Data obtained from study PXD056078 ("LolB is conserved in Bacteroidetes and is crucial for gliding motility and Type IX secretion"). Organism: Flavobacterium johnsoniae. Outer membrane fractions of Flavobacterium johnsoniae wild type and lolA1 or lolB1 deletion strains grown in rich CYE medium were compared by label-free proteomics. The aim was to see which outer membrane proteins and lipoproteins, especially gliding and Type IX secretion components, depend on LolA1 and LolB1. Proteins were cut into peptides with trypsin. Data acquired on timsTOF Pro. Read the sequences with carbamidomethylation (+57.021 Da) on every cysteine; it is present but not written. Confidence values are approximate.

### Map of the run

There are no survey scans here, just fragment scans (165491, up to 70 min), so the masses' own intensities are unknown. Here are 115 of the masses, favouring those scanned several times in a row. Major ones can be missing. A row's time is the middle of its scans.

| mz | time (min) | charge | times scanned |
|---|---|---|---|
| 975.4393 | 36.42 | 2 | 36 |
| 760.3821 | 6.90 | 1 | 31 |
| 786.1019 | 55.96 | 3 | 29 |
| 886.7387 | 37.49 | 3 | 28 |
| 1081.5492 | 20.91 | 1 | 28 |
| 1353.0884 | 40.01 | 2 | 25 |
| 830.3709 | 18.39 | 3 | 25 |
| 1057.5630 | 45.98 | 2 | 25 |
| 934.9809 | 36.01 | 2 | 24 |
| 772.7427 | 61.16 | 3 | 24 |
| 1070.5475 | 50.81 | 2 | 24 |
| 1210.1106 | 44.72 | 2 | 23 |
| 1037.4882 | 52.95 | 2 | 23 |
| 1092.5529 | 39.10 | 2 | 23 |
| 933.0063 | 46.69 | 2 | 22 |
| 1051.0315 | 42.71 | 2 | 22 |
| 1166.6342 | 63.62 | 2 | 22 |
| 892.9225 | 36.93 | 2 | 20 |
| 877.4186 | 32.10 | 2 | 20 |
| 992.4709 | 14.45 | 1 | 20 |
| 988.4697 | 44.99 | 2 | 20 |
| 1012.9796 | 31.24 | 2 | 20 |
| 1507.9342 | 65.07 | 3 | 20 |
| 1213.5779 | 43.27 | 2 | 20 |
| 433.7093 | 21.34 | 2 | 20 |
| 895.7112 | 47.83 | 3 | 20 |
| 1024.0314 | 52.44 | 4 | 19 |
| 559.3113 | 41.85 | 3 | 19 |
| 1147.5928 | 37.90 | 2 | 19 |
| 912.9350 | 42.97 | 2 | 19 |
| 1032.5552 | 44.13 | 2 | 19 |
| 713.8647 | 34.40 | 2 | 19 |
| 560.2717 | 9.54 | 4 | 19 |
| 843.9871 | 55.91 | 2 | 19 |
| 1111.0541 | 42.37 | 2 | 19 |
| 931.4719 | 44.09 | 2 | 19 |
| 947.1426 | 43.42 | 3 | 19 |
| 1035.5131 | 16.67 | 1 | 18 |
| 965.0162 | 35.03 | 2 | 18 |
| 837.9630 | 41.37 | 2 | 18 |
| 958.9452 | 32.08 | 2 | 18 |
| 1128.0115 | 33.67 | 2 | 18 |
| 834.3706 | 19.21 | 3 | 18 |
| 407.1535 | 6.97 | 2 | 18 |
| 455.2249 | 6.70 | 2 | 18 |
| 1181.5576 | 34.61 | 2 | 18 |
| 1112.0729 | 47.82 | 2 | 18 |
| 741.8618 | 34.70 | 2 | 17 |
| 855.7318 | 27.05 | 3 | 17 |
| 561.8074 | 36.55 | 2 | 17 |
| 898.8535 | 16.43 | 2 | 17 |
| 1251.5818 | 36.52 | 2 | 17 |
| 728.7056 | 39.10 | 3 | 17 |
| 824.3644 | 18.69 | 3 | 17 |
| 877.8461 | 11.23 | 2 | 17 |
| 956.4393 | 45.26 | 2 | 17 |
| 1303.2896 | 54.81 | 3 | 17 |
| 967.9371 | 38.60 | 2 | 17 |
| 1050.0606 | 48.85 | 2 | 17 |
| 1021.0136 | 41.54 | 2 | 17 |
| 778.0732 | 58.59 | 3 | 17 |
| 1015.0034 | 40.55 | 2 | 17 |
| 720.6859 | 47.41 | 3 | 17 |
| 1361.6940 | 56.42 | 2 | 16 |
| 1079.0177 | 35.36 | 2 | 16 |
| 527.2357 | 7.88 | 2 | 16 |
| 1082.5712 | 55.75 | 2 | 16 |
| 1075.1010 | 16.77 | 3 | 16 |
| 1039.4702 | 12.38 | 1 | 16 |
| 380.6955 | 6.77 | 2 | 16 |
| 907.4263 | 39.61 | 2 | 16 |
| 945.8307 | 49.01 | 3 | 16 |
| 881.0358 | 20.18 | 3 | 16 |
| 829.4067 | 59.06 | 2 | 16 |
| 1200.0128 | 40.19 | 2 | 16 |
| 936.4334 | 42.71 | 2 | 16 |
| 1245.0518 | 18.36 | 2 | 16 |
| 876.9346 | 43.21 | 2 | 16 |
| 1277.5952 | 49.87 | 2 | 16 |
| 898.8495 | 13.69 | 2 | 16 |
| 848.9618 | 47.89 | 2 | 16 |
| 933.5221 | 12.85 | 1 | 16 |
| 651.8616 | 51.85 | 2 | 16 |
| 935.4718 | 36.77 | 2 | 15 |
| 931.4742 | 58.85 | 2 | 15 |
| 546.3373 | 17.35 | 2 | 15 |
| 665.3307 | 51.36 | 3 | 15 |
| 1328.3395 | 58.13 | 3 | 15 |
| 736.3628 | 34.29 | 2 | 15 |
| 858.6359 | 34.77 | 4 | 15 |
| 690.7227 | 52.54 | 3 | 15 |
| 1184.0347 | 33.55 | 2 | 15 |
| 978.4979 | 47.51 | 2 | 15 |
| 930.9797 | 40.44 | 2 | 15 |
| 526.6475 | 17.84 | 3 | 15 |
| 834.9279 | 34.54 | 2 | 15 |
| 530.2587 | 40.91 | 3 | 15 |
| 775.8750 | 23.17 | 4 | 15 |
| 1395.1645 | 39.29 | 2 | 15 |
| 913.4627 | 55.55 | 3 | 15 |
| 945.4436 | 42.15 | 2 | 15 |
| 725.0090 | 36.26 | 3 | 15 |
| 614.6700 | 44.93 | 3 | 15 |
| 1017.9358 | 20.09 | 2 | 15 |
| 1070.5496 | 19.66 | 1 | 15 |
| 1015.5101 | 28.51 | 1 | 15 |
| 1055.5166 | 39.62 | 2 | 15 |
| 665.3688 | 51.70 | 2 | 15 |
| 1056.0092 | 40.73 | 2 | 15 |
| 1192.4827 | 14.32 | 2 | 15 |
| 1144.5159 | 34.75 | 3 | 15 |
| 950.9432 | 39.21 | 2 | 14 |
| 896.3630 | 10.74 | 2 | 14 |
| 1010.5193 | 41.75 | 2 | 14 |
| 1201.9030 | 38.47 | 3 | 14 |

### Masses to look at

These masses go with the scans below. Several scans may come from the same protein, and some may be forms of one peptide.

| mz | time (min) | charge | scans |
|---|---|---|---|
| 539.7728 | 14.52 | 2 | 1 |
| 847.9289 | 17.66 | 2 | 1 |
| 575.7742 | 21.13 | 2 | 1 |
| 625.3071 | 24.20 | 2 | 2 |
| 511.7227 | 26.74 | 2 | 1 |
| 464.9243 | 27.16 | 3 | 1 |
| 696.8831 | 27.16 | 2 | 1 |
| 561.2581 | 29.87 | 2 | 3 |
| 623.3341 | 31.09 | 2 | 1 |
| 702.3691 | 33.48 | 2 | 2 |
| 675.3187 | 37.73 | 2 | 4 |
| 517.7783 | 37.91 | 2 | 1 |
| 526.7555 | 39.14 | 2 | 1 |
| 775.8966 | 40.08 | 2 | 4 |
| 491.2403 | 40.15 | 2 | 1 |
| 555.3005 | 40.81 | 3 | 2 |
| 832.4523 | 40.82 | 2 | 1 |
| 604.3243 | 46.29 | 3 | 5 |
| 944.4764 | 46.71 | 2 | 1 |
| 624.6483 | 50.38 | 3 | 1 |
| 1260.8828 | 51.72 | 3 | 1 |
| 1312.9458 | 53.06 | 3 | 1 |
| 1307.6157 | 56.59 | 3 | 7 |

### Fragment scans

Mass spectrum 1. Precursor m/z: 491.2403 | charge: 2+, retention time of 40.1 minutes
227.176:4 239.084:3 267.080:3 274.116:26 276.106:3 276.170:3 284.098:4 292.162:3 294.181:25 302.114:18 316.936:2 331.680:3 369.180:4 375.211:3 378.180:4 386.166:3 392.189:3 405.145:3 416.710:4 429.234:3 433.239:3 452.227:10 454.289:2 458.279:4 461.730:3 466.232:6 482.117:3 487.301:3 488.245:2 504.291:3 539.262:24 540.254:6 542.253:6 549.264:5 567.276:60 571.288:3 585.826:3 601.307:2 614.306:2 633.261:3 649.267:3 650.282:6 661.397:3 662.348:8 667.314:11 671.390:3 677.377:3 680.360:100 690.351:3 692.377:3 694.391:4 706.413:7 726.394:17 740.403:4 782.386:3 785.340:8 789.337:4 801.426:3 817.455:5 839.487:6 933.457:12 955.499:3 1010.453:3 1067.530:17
Top candidate: DWLTGDFK, 98%
Peak labels: 680.36 (y6) | 567.28 (y5) | 274.12 (a2) | 294.18 (y2) | 302.11 (b2) | 662.35 (y6-H2O) | 466.23 (y4) | 549.26 (y5-H2O) | 331.68 (y6-H2O(2+)) | 276.17 (y2-H2O)

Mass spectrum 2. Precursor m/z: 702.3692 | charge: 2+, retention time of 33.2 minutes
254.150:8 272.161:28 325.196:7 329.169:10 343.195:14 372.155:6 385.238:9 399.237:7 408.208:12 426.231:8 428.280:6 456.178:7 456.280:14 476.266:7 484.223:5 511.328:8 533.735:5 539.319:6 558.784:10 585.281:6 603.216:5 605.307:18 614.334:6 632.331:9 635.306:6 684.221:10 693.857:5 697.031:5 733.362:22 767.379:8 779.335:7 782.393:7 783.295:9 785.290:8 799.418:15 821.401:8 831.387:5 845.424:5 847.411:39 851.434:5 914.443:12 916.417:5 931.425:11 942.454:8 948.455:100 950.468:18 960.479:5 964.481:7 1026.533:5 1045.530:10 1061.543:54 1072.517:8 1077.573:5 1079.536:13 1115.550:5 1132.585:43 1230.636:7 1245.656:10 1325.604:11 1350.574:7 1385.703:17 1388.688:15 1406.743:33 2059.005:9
Top candidate: ASIALTNQEGMLR, 99%
Peak labels: 948.46 (y8) | 1061.54 (y9) | 1132.59 (y10) | 847.41 (y7) | 272.16 (b3) | 733.36 (y6) | 605.31 (y5) | 799.42 (b8) | 456.28 (b5) | 343.20 (b4) | 931.43 (y8-NH3) | 1245.66 (y11) | 254.15 (b3-H2O) | 782.39 (b8-NH3) | 476.27 (y4) | 539.32 (b6-H2O) | 614.33 (y11-H2O(2+)) | 1115.55 (y10-NH3) | 693.86 (precursor-NH3(2+))

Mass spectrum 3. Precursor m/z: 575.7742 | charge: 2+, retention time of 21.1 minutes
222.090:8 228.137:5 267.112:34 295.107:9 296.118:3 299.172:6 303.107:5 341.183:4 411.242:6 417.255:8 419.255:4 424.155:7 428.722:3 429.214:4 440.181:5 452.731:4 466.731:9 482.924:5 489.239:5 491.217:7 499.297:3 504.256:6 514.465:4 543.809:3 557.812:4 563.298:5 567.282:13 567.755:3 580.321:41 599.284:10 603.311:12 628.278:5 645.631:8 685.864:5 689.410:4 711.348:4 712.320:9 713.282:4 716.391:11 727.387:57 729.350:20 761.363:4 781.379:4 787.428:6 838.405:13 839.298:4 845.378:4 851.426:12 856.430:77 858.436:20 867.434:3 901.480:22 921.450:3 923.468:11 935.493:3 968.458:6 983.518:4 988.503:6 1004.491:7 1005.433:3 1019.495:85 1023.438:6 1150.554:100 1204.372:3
Top candidate: MYEFYNRK, 99%
Peak labels: 1019.50 (y7) | 856.43 (y6) | 727.39 (y5) | 580.32 (y4) | 267.11 (a2) | 295.11 (b2) | 417.26 (y3) | 424.16 (b3) | 440.18 (internal-YEF) | 563.30 (y4-NH3) | 428.72 (y6(2+))

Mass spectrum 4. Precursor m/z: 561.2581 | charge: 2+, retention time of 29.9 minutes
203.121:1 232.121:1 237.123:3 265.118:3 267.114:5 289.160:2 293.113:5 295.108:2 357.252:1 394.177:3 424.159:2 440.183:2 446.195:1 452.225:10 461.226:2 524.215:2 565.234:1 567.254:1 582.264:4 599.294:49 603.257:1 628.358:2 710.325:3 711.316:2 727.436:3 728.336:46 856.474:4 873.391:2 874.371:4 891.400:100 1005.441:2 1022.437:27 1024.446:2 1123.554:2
Top candidate: VMYEFYNR, 99%
Peak labels: 891.40 (y6) | 599.29 (y4) | 728.34 (y5) | 1022.44 (y7) | 452.23 (y3) | 267.11 (internal-MY-CO) | 293.11 (internal-YE) | 874.37 (y6-NH3) | 582.26 (y4-NH3) | 394.18 (b3) | 710.33 (y5-H2O) | 265.12 (internal-YE-CO) | 873.39 (y6-H2O) | 440.18 (internal-YEF) | 289.16 (y2) | 295.11 (internal-MY) | 711.32 (y5-NH3) | 203.12 (a2)

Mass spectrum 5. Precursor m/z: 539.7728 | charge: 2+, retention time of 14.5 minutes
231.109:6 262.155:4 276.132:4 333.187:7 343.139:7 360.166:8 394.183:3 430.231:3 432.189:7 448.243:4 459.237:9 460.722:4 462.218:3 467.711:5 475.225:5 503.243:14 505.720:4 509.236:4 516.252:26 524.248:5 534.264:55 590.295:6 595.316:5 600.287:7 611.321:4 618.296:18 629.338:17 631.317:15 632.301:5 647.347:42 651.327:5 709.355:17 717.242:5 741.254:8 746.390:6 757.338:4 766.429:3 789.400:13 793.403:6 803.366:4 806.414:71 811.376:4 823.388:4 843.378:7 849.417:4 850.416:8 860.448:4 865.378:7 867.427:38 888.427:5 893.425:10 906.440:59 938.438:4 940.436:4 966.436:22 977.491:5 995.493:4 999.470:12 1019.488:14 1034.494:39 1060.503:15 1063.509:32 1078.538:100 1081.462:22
Top candidate: unassigned

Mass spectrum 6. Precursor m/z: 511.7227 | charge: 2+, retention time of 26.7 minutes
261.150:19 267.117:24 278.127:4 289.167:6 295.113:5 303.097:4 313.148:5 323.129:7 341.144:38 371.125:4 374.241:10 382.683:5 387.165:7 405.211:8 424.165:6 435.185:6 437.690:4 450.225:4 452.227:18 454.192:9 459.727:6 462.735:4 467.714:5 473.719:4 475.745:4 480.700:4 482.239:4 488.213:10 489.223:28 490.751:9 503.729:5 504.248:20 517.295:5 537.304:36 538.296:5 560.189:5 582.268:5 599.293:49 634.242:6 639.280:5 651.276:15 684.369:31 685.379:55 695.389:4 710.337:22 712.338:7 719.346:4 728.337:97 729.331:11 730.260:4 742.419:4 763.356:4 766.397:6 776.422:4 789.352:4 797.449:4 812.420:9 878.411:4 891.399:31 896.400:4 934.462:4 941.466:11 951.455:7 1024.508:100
Compared with scan 4, this peptide measures about 99.07 Da lighter. Recurring here: that scan's y2, y3, y4, y5 and y6. Shifted by that mass: scan 4's b3 to 295.11 (b2 here).
Top candidate: MYEFYNR, 99%
Peak labels: 728.34 (y5) | 599.29 (y4) | 891.40 (y6) | 267.12 (a2) | 710.34 (y5-H2O) | 452.23 (y3) | 289.17 (y2) | 295.11 (b2) | 582.27 (y4-NH3) | 437.69 (y6-NH3(2+))

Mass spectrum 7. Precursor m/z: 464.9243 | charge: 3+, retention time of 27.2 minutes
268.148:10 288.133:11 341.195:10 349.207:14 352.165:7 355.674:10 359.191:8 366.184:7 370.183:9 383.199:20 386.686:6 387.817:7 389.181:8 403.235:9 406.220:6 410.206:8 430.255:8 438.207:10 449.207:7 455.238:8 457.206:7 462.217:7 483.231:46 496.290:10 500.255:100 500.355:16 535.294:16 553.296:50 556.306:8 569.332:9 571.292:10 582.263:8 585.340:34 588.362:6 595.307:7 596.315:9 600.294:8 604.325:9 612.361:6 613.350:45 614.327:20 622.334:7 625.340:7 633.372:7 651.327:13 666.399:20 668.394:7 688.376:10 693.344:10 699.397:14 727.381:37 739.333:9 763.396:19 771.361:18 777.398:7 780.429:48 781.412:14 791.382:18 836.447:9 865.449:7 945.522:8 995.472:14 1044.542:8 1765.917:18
Top candidate: QRTNINLGFTTK, 90%
Peak labels: 500.26 (b4) | 553.30 (y5) | 780.43 (y7) | 483.23 (b4-NH3) | 727.38 (b6) | 763.40 (y7-NH3) | 349.21 (y3) | 268.15 (y5-H2O(2+)) | 596.32 (b5-NH3)

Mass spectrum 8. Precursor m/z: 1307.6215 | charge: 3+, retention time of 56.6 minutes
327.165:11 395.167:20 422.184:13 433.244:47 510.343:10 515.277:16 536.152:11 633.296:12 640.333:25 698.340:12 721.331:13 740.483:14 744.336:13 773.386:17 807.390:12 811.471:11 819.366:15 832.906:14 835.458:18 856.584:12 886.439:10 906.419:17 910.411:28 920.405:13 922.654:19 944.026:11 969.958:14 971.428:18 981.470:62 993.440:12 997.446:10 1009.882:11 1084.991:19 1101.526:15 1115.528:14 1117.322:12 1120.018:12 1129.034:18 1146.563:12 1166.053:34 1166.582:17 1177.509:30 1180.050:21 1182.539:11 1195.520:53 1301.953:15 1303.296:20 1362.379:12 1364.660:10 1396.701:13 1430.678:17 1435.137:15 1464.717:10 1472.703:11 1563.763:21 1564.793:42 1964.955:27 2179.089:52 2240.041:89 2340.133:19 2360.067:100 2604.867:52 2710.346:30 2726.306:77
Top candidate: FLAWDSWSAMPYDATTIQTATPATLEAGNDYVAQSK, 90%
Peak labels: 2240.04 (b20-NH3) | 2726.31 (y26) | 981.47 (y9) | 1195.52 (b10) | 2179.09 (y21) | 433.24 (y4) | 1177.51 (b10-H2O) | 1964.96 (y19) | 1563.76 (y15) | 906.42 (b7) | 773.39 (y15-H2O(2+)) | 515.28 (y5-NH3) | 1301.95 (precursor-NH3(3+)) | 832.91 (y16(2+)) | 993.44 (b8) | 633.30 (b5) | 698.34 (y13(2+)) | 1464.72 (y28(2+))

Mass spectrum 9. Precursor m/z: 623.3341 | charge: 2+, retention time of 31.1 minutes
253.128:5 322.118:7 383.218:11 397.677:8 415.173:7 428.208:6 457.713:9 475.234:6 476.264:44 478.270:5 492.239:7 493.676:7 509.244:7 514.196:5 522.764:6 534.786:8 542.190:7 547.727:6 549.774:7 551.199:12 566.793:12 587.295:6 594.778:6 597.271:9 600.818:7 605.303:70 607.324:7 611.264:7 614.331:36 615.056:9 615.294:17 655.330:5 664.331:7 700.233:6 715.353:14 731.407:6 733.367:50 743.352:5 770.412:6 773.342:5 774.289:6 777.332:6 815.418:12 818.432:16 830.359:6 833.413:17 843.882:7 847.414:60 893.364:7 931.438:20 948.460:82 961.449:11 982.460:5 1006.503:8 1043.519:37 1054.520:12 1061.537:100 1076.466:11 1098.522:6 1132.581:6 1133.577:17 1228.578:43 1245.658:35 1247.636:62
Against scan 2, the neutral mass is about 158.07 Da lighter. The peaks in common include that scan's y4, y5, y6, y7, y8, y9 and y10.
Top candidate: IALTNQEGMLR, 99%
Peak labels: 1061.54 (y9) | 948.46 (y8) | 605.30 (y5) | 847.41 (y7) | 733.37 (y6) | 476.26 (y4) | 1043.52 (y9-H2O) | 614.33 (precursor-H2O(2+)) | 1245.66 (precursor) | 931.44 (y8-NH3) | 715.35 (y6-H2O) | 1054.52 (b10-NH3) | 566.79 (y10(2+)) | 587.30 (y5-H2O) | 770.41 (b7) | 522.76 (y9-NH3(2+)) | 1132.58 (y10)

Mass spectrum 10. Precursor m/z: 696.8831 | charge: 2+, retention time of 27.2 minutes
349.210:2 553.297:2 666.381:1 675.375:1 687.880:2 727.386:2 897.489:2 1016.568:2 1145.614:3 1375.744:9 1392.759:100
Same neutral mass as scan 7, in a different charge state and at about the same time. Recurring here: that scan's b6, y3 and y5.
Top candidate: QRTNINLGFTTK, 90%
Peak labels: 1392.76 (precursor) | 1145.61 (b10) | 727.39 (b6) | 553.30 (y5) | 687.88 (precursor-H2O(2+)) | 897.49 (b8) | 349.21 (y3) | 666.38 (y6)

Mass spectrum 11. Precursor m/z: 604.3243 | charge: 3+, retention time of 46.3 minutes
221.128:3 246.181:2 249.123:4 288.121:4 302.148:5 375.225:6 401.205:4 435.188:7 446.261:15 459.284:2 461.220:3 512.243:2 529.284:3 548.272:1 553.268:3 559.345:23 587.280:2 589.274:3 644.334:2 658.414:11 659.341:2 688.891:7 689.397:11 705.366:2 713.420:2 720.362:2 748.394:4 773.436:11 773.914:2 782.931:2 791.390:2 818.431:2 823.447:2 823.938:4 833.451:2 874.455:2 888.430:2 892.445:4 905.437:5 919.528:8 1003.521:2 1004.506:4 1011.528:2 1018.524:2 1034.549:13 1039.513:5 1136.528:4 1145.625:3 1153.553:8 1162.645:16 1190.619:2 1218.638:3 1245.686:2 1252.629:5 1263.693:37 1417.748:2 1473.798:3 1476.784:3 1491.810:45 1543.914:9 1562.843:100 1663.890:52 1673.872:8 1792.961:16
Top candidate: FTADITKDFNVIAEVK, 99%
Peak labels: 1562.84 (y14) | 1663.89 (y15) | 1491.81 (y13) | 1263.69 (y11) | 559.35 (y5) | 1162.65 (y10) | 446.26 (y4) | 1034.55 (y9) | 689.40 (y12(2+) iso1) | 658.41 (y6) | 1153.55 (b10) | 919.53 (y8) | 435.19 (b4) | 688.89 (y12(2+)) | 375.23 (y3) | 1039.51 (b9) | 302.15 (b3-H2O) | 1252.63 (b11) | 892.45 (b8) | 401.21 (internal-TADI) | 288.12 (internal-TAD) | 249.12 (b2) | 1136.53 (b10-NH3) | 1473.80 (y13-H2O) | 221.13 (a2) | 1145.63 (y10-NH3) | 246.18 (y2) | 1245.69 (y11-H2O) | 823.45 (y15-H2O(2+)) | 548.27 (b5)

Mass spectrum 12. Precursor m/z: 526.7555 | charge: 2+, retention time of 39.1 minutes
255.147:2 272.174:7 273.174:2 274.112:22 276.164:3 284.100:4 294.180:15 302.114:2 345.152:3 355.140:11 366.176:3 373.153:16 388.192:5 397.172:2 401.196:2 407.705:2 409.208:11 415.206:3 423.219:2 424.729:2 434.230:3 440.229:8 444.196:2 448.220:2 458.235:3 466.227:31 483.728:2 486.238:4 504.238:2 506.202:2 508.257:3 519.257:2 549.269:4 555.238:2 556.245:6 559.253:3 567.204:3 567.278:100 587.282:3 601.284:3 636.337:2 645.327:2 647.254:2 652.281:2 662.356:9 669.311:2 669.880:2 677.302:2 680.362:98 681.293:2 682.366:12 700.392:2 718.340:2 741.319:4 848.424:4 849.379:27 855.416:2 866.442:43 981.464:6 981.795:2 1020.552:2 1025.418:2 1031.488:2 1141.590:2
Against scan 1, the neutral mass is about 71.03 Da heavier. The peaks in common include scan 1's y2, y4, y5 and y6. Shifted by that mass: that scan's b2 to 373.15 (b3 here).
Top candidate: ADWLTGDFK, 99%
Peak labels: 567.28 (y5) | 680.36 (y6) | 866.44 (y7) | 466.23 (y4) | 373.15 (b3) | 294.18 (y2) | 409.21 (y3) | 355.14 (b3-H2O) | 662.36 (y6-H2O) | 981.46 (y8) | 549.27 (y5-H2O) | 486.24 (b4) | 741.32 (b7-H2O) | 848.42 (y7-H2O) | 587.28 (b5) | 345.15 (a3) | 302.11 (internal-DW) | 448.22 (y4-H2O)

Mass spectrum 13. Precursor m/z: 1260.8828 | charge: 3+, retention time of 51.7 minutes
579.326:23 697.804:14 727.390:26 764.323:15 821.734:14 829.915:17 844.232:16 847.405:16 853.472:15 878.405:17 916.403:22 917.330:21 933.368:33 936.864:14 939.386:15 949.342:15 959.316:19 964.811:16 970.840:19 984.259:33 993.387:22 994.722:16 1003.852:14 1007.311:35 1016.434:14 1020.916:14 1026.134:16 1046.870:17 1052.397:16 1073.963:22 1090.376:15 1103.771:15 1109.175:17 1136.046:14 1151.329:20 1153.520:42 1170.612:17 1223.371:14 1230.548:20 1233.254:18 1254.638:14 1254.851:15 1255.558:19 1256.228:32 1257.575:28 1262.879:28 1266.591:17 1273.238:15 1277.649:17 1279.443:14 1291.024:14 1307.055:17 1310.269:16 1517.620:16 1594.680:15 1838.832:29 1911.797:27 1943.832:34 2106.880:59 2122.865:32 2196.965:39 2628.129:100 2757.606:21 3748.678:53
Top candidate: VMTINSTYDQPFNYYGGSGTDDTSYGGYFGYALR, 60%; else something else, 40%
Peak labels: 2628.13 (y24) | 2106.88 (y20) | 1153.52 (b10) | 2196.97 (b20) | 1943.83 (y19) | 579.33 (y5) | 1517.62 (y27(2+))

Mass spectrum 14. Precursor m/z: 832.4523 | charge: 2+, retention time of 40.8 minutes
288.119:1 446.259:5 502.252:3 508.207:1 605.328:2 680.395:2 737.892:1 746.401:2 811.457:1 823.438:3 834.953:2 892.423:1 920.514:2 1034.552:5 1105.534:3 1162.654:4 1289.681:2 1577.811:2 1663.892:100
Compared with scan 11, the neutral mass is about 147.06 Da lighter. Recurring here: that scan's y4, y9 and y10. Shifted by that mass: scan 11's b4 to 288.12 (b3 here).
Top candidate: TADITKDFNVIAEVK, 99%
Peak labels: 1663.89 (precursor) | 1034.55 (y9) | 446.26 (y4) | 1162.65 (y10) | 1105.53 (b10) | 823.44 (precursor-H2O(2+)) | 502.25 (b5) | 746.40 (y13(2+)) | 1289.68 (b12) | 288.12 (b3) | 737.89 (y13-NH3(2+))

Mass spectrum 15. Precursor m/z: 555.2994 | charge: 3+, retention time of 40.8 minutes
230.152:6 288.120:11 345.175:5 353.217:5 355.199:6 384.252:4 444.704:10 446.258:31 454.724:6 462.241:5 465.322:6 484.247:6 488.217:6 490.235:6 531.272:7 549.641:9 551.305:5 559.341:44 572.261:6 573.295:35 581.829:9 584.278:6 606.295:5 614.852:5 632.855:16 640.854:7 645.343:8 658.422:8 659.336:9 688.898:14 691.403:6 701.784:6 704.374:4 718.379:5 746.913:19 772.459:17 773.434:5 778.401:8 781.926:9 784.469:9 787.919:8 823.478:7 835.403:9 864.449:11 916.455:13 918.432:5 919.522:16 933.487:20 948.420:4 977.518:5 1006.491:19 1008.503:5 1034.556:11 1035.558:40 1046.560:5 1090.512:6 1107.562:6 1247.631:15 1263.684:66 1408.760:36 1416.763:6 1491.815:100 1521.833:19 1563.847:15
Same neutral mass as scan 14, at another charge and at about the same time. The peaks in common include that scan's b3, y4 and y9.
Top candidate: TADITKDFNVIAEVK, 99%
Peak labels: 1491.82 (y13) | 1263.68 (y11) | 559.34 (y5) | 446.26 (y4) | 1006.49 (b9) | 772.46 (y7) | 919.52 (y8) | 688.90 (y12(2+)) | 288.12 (b3) | 1034.56 (y9) | 581.83 (y10(2+)) | 781.93 (y14(2+)) | 645.34 (b12(2+)) | 658.42 (y6) | 484.25 (b5-H2O) | 230.15 (internal-TK) | 345.18 (internal-TKD)

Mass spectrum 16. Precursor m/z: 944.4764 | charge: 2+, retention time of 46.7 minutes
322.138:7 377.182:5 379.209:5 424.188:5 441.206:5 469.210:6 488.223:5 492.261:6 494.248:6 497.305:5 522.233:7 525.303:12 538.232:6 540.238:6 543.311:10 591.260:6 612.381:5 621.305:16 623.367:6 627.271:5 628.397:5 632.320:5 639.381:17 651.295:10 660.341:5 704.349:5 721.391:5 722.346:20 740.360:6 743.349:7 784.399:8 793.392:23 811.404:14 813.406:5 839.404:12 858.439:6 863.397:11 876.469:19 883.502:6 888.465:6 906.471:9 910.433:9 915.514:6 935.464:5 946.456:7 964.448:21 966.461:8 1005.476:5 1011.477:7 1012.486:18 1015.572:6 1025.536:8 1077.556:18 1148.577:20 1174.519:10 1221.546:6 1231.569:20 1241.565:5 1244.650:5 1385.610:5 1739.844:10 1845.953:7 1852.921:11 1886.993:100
Top candidate: SSFFASIALTNQEGM[+15.9949]LR, 99%
Peak labels: 793.39 (b8-H2O) | 964.45 (y8) | 1148.58 (y10) | 722.35 (b7-H2O) | 1077.56 (y9) | 621.31 (y5) | 811.40 (b8) | 863.40 (y7) | 906.47 (b9-H2O) | 1025.54 (b10) | 322.14 (b3) | 522.23 (b5-H2O) | 946.46 (y8-H2O) | 469.21 (b4) | 740.36 (b7) | 540.24 (b5) | 492.26 (y4) | 1244.65 (y11-NH3) | 935.46 (precursor-H2O(2+)) | 627.27 (b6)
Probably co-isolated: LNTLTLGYTAPEMFTSK, 2+, precursor 943.99. Ions: 543.31 (b5) | 839.40 (y7) | 910.43 (y8) | 1011.48 (y9) | 1231.57 (y11)

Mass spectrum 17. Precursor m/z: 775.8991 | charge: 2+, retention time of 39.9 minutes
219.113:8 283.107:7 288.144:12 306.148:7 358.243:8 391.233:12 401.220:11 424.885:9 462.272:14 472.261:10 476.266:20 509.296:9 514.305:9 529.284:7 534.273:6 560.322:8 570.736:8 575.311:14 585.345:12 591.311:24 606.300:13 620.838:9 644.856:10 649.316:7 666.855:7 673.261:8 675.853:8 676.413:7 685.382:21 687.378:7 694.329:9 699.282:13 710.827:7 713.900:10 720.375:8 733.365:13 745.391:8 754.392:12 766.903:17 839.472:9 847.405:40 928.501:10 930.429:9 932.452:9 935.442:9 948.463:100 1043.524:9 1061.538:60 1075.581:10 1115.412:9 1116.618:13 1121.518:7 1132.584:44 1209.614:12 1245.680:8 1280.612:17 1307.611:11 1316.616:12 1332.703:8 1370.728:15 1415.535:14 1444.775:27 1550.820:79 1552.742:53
Against scan 2, the neutral mass is about 147.06 Da heavier. Shared peaks include scan 2's y4, y6, y7, y8, y9 and y11.
Top candidate: FASIALTNQEGMLR, 99%
Peak labels: 948.46 (y8) | 1061.54 (y9) | 1132.58 (b11) | 847.41 (y7) | 476.27 (y4) | 766.90 (precursor-H2O(2+)) | 733.37 (y6) | 585.35 (b6-H2O) | 401.22 (b4-H2O) | 928.50 (b9-H2O) | 472.26 (b5-H2O) | 930.43 (y8-H2O) | 1043.52 (y9-H2O) | 1332.70 (y12) | 1245.68 (y11) | 219.11 (b2) | 306.15 (b3) | 666.86 (y12(2+))

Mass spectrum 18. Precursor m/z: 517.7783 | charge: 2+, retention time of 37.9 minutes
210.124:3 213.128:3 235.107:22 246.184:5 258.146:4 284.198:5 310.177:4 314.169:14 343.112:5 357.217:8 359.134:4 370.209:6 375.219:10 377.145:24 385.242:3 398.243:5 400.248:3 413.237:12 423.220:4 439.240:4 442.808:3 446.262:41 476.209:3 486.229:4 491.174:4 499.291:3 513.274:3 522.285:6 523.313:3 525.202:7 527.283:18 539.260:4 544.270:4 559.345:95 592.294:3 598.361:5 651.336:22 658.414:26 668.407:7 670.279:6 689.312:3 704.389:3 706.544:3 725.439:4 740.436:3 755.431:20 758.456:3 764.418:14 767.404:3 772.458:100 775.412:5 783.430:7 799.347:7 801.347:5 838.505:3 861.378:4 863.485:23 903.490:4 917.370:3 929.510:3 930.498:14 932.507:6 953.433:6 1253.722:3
Compared with scan 15, this peptide measures about 629.33 Da lighter. Shared peaks include scan 15's y4, y5, y6 and y7.
Top candidate: DFNVIAEVK, 99%
Peak labels: 772.46 (y7) | 559.35 (y5) | 446.26 (y4) | 658.41 (y6) | 377.15 (b3) | 235.11 (a2) | 755.43 (y7-NH3) | 314.17 (internal-IAE) | 413.24 (internal-VIAE) | 375.22 (y3) | 357.22 (y3-H2O) | 398.24 (internal-NVIA) | 246.18 (y2) | 284.20 (internal-VIA) | 359.13 (b3-H2O) | 476.21 (b4)

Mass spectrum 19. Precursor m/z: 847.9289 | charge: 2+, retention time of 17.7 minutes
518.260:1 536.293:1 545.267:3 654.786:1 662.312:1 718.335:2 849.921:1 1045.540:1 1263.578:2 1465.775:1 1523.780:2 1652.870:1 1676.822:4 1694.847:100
Top candidate: TAGGYISNASRNENIK, 60%; else something else, 40%
Peak labels: 1694.85 (precursor) | 545.27 (b6-H2O) | 718.34 (b14(2+)) | 1045.54 (y9)

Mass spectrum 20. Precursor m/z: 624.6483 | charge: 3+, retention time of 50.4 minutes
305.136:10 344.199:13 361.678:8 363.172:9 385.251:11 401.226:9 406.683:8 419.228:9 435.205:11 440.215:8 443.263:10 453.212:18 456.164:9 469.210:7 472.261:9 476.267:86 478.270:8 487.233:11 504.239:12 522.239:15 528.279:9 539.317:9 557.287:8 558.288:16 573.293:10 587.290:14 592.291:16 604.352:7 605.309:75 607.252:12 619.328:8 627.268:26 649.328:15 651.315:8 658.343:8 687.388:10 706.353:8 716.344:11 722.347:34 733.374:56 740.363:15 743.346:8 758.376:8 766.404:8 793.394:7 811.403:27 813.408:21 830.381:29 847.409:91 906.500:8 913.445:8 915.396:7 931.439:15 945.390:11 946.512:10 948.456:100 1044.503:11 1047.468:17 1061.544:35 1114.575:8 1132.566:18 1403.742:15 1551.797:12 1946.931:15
Compared with scan 16, the neutral mass is about 16.02 Da lighter. Recurring here: scan 16's b4, b6, b7 and b8. Moved by the same mass: that scan's y9 to 1061.54, y10 to 1132.57.
Top candidate: SSFFASIALTNQEGMLR, 99%
Peak labels: 948.46 (y8) | 847.41 (y7) | 476.27 (y4) | 605.31 (y5) | 733.37 (y6) | 1061.54 (y9) | 722.35 (b7-H2O) | 830.38 (y7-NH3) | 811.40 (b8) | 627.27 (b6) | 453.21 (internal-SFFA) | 1132.57 (y10) | 558.29 (y10-NH3(2+)) | 522.24 (b5-H2O) | 1403.74 (y13) | 740.36 (b7) | 931.44 (y8-NH3) | 587.29 (y5-H2O) | 716.34 (y6-NH3) | 1044.50 (y9-NH3) | 419.23 (internal-FASI) | 1114.58 (y10-H2O) | 658.34 (y12-NH3(2+)) | 469.21 (b4) | 793.39 (b8-H2O)

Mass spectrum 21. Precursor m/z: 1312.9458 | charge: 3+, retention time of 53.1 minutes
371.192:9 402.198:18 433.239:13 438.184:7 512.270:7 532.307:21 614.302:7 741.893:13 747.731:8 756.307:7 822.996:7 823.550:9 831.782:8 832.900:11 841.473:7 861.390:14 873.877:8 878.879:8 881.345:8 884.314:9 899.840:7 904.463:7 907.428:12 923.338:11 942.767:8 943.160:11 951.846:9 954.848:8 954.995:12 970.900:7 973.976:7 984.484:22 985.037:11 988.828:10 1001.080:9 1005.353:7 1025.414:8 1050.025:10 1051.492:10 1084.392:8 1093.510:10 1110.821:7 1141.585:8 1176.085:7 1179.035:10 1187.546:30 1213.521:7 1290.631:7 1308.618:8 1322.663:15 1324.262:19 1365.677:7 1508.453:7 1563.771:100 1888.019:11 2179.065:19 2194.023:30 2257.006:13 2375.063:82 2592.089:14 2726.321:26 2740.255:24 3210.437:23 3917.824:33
Against scan 8, this peptide measures about 15.97 Da heavier. Shared peaks include scan 8's y4, y15, y16(2+), y21 and y26.
Top candidate: FLAWDSWSAM[+15.9949]PYDATTIQTATPATLEAGNDYVAQSK, 60%; else something else, 40%
Peak labels: 1563.77 (y15) | 2726.32 (y26) | 532.31 (y5) | 2179.07 (y21) | 402.20 (internal-QTAT) | 433.24 (y4) | 907.43 (y8-NH3) | 832.90 (y16(2+)) | 371.19 (internal-TATP) | 973.98 (y19-H2O(2+)) | 512.27 (internal-PATLE) | 1176.09 (y23(2+))

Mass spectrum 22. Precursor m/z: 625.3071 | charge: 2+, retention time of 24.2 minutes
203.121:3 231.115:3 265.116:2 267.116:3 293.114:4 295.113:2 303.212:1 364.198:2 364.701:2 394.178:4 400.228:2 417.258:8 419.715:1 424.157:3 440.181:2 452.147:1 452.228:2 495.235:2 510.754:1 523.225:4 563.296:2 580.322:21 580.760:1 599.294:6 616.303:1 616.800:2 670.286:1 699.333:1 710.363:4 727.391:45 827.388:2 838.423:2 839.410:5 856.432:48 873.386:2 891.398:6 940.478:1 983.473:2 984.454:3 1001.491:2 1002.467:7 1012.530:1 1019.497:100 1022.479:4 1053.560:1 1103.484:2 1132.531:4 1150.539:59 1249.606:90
Relative to scan 3, the neutral mass is about 99.07 Da heavier. Shared peaks include that scan's y3, y4, y5, y6 and y7. Moved by the same mass: that scan's b2 to 394.18 (b3 here), b3 to 523.23 (b4 here).
Top candidate: VMYEFYNRK, 99%
Peak labels: 1019.50 (y7) | 1249.61 (precursor) | 1150.54 (y8) | 856.43 (y6) | 727.39 (y5) | 580.32 (y4) | 417.26 (y3) | 1002.47 (y7-NH3) | 839.41 (y6-NH3) | 293.11 (internal-YE) | 523.23 (b4) | 394.18 (b3) | 710.36 (y5-NH3) | 1132.53 (y8-H2O) | 231.12 (b2) | 424.16 (internal-MYE) | 203.12 (a2) | 267.12 (internal-MY-CO) | 616.80 (precursor-NH3(2+)) | 1103.48 (b8) | 400.23 (y3-NH3) | 838.42 (y6-H2O) | 563.30 (y4-NH3) | 265.12 (internal-YE-CO) | 440.18 (internal-YEF) | 364.20 (y5(2+)) | 295.11 (internal-MY) | 1001.49 (y7-H2O) | 419.72 (y6-H2O(2+)) | 670.29 (b5) | 616.30 (precursor-H2O(2+)) | 303.21 (y2)

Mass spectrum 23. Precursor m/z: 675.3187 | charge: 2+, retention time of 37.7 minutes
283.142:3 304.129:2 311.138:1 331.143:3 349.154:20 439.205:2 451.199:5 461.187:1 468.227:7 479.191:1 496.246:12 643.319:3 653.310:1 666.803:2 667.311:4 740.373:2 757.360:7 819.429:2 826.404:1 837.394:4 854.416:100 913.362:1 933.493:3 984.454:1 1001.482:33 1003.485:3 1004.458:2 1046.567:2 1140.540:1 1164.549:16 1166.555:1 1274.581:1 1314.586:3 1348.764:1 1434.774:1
Top candidate: GQYFPNFGTYR, 99%
Peak labels: 854.42 (y7) | 1001.48 (y8) | 349.15 (b3) | 1164.55 (y9) | 496.25 (y4) | 757.36 (y6) | 837.39 (y7-NH3) | 643.32 (y5) | 283.14 (internal-YF-CO) | 331.14 (b3-H2O) | 666.80 (precursor-NH3(2+)) | 1274.58 (y10-H2O) | 311.14 (internal-YF) | 984.45 (y8-NH3) | 479.19 (b4-NH3)

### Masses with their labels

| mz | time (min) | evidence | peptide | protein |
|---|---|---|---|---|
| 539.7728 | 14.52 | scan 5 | no label | - |
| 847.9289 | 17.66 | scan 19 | TAGGYISNASRNENIK (uncertain) | SusC-like TonB-dependent receptor (A5FAF5), if the peptide is right |
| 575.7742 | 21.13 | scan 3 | MYEFYNRK | SusC-like TonB-dependent receptor (A5FAF5) |
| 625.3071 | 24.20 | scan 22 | VMYEFYNRK | SusC-like TonB-dependent receptor (A5FAF5) |
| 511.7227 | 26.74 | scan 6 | MYEFYNR | SusC-like TonB-dependent receptor (A5FAF5) |
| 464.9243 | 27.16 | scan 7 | QRTNINLGFTTK | SusC-like TonB-dependent receptor (A5FAF5) |
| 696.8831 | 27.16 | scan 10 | QRTNINLGFTTK | SusC-like TonB-dependent receptor (A5FAF5) |
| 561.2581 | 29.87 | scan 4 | VMYEFYNR | SusC-like TonB-dependent receptor (A5FAF5) |
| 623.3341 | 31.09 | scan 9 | IALTNQEGMLR | SusC-like TonB-dependent receptor (A5FAF5) |
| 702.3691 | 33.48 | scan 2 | ASIALTNQEGMLR | SusC-like TonB-dependent receptor (A5FAF5) |
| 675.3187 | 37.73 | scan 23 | GQYFPNFGTYR | SusC-like TonB-dependent receptor (A5FAF5) |
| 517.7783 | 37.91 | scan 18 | DFNVIAEVK | SusC-like TonB-dependent receptor (A5FAF5) |
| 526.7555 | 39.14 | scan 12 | ADWLTGDFK | SusC-like TonB-dependent receptor (A5FAF5) |
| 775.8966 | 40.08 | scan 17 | FASIALTNQEGMLR | SusC-like TonB-dependent receptor (A5FAF5) |
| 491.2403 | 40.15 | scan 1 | DWLTGDFK | SusC-like TonB-dependent receptor (A5FAF5) |
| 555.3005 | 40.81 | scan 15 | TADITKDFNVIAEVK | SusC-like TonB-dependent receptor (A5FAF5) |
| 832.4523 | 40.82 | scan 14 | TADITKDFNVIAEVK | SusC-like TonB-dependent receptor (A5FAF5) |
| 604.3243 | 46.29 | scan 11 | FTADITKDFNVIAEVK | SusC-like TonB-dependent receptor (A5FAF5) |
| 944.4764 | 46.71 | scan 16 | SSFFASIALTNQEGM[+15.9949]LR | SusC-like TonB-dependent receptor (A5FAF5) |
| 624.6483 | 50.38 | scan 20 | SSFFASIALTNQEGMLR | SusC-like TonB-dependent receptor (A5FAF5) |
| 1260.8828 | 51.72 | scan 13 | VMTINSTYDQPFNYYGGSGTDDTSYGGYFGYALR (uncertain) | SusC-like TonB-dependent receptor (A5FAF5), if the peptide is right |
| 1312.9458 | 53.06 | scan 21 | FLAWDSWSAM[+15.9949]PYDATTIQTATPATLEAGNDYVAQSK (uncertain) | SusC-like TonB-dependent receptor (A5FAF5), if the peptide is right |
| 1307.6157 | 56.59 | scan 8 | FLAWDSWSAMPYDATTIQTATPATLEAGNDYVAQSK | SusC-like TonB-dependent receptor (A5FAF5) |

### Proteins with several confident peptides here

- Scans 1, 2, 3, 4, 6, 7, 8, 9, 10, 11, 12, 14, 15, 16, 17, 18, 20, 22 and 23: 16 peptides of SusC-like TonB-dependent receptor (Fjoh_4814, A5FAF5). These scans cover residues 352-368, 375-386, 388-396, 432-442, 472-496 and 502-537 of its 1095 residues. Scans 13, 19 and 21 may belong here too.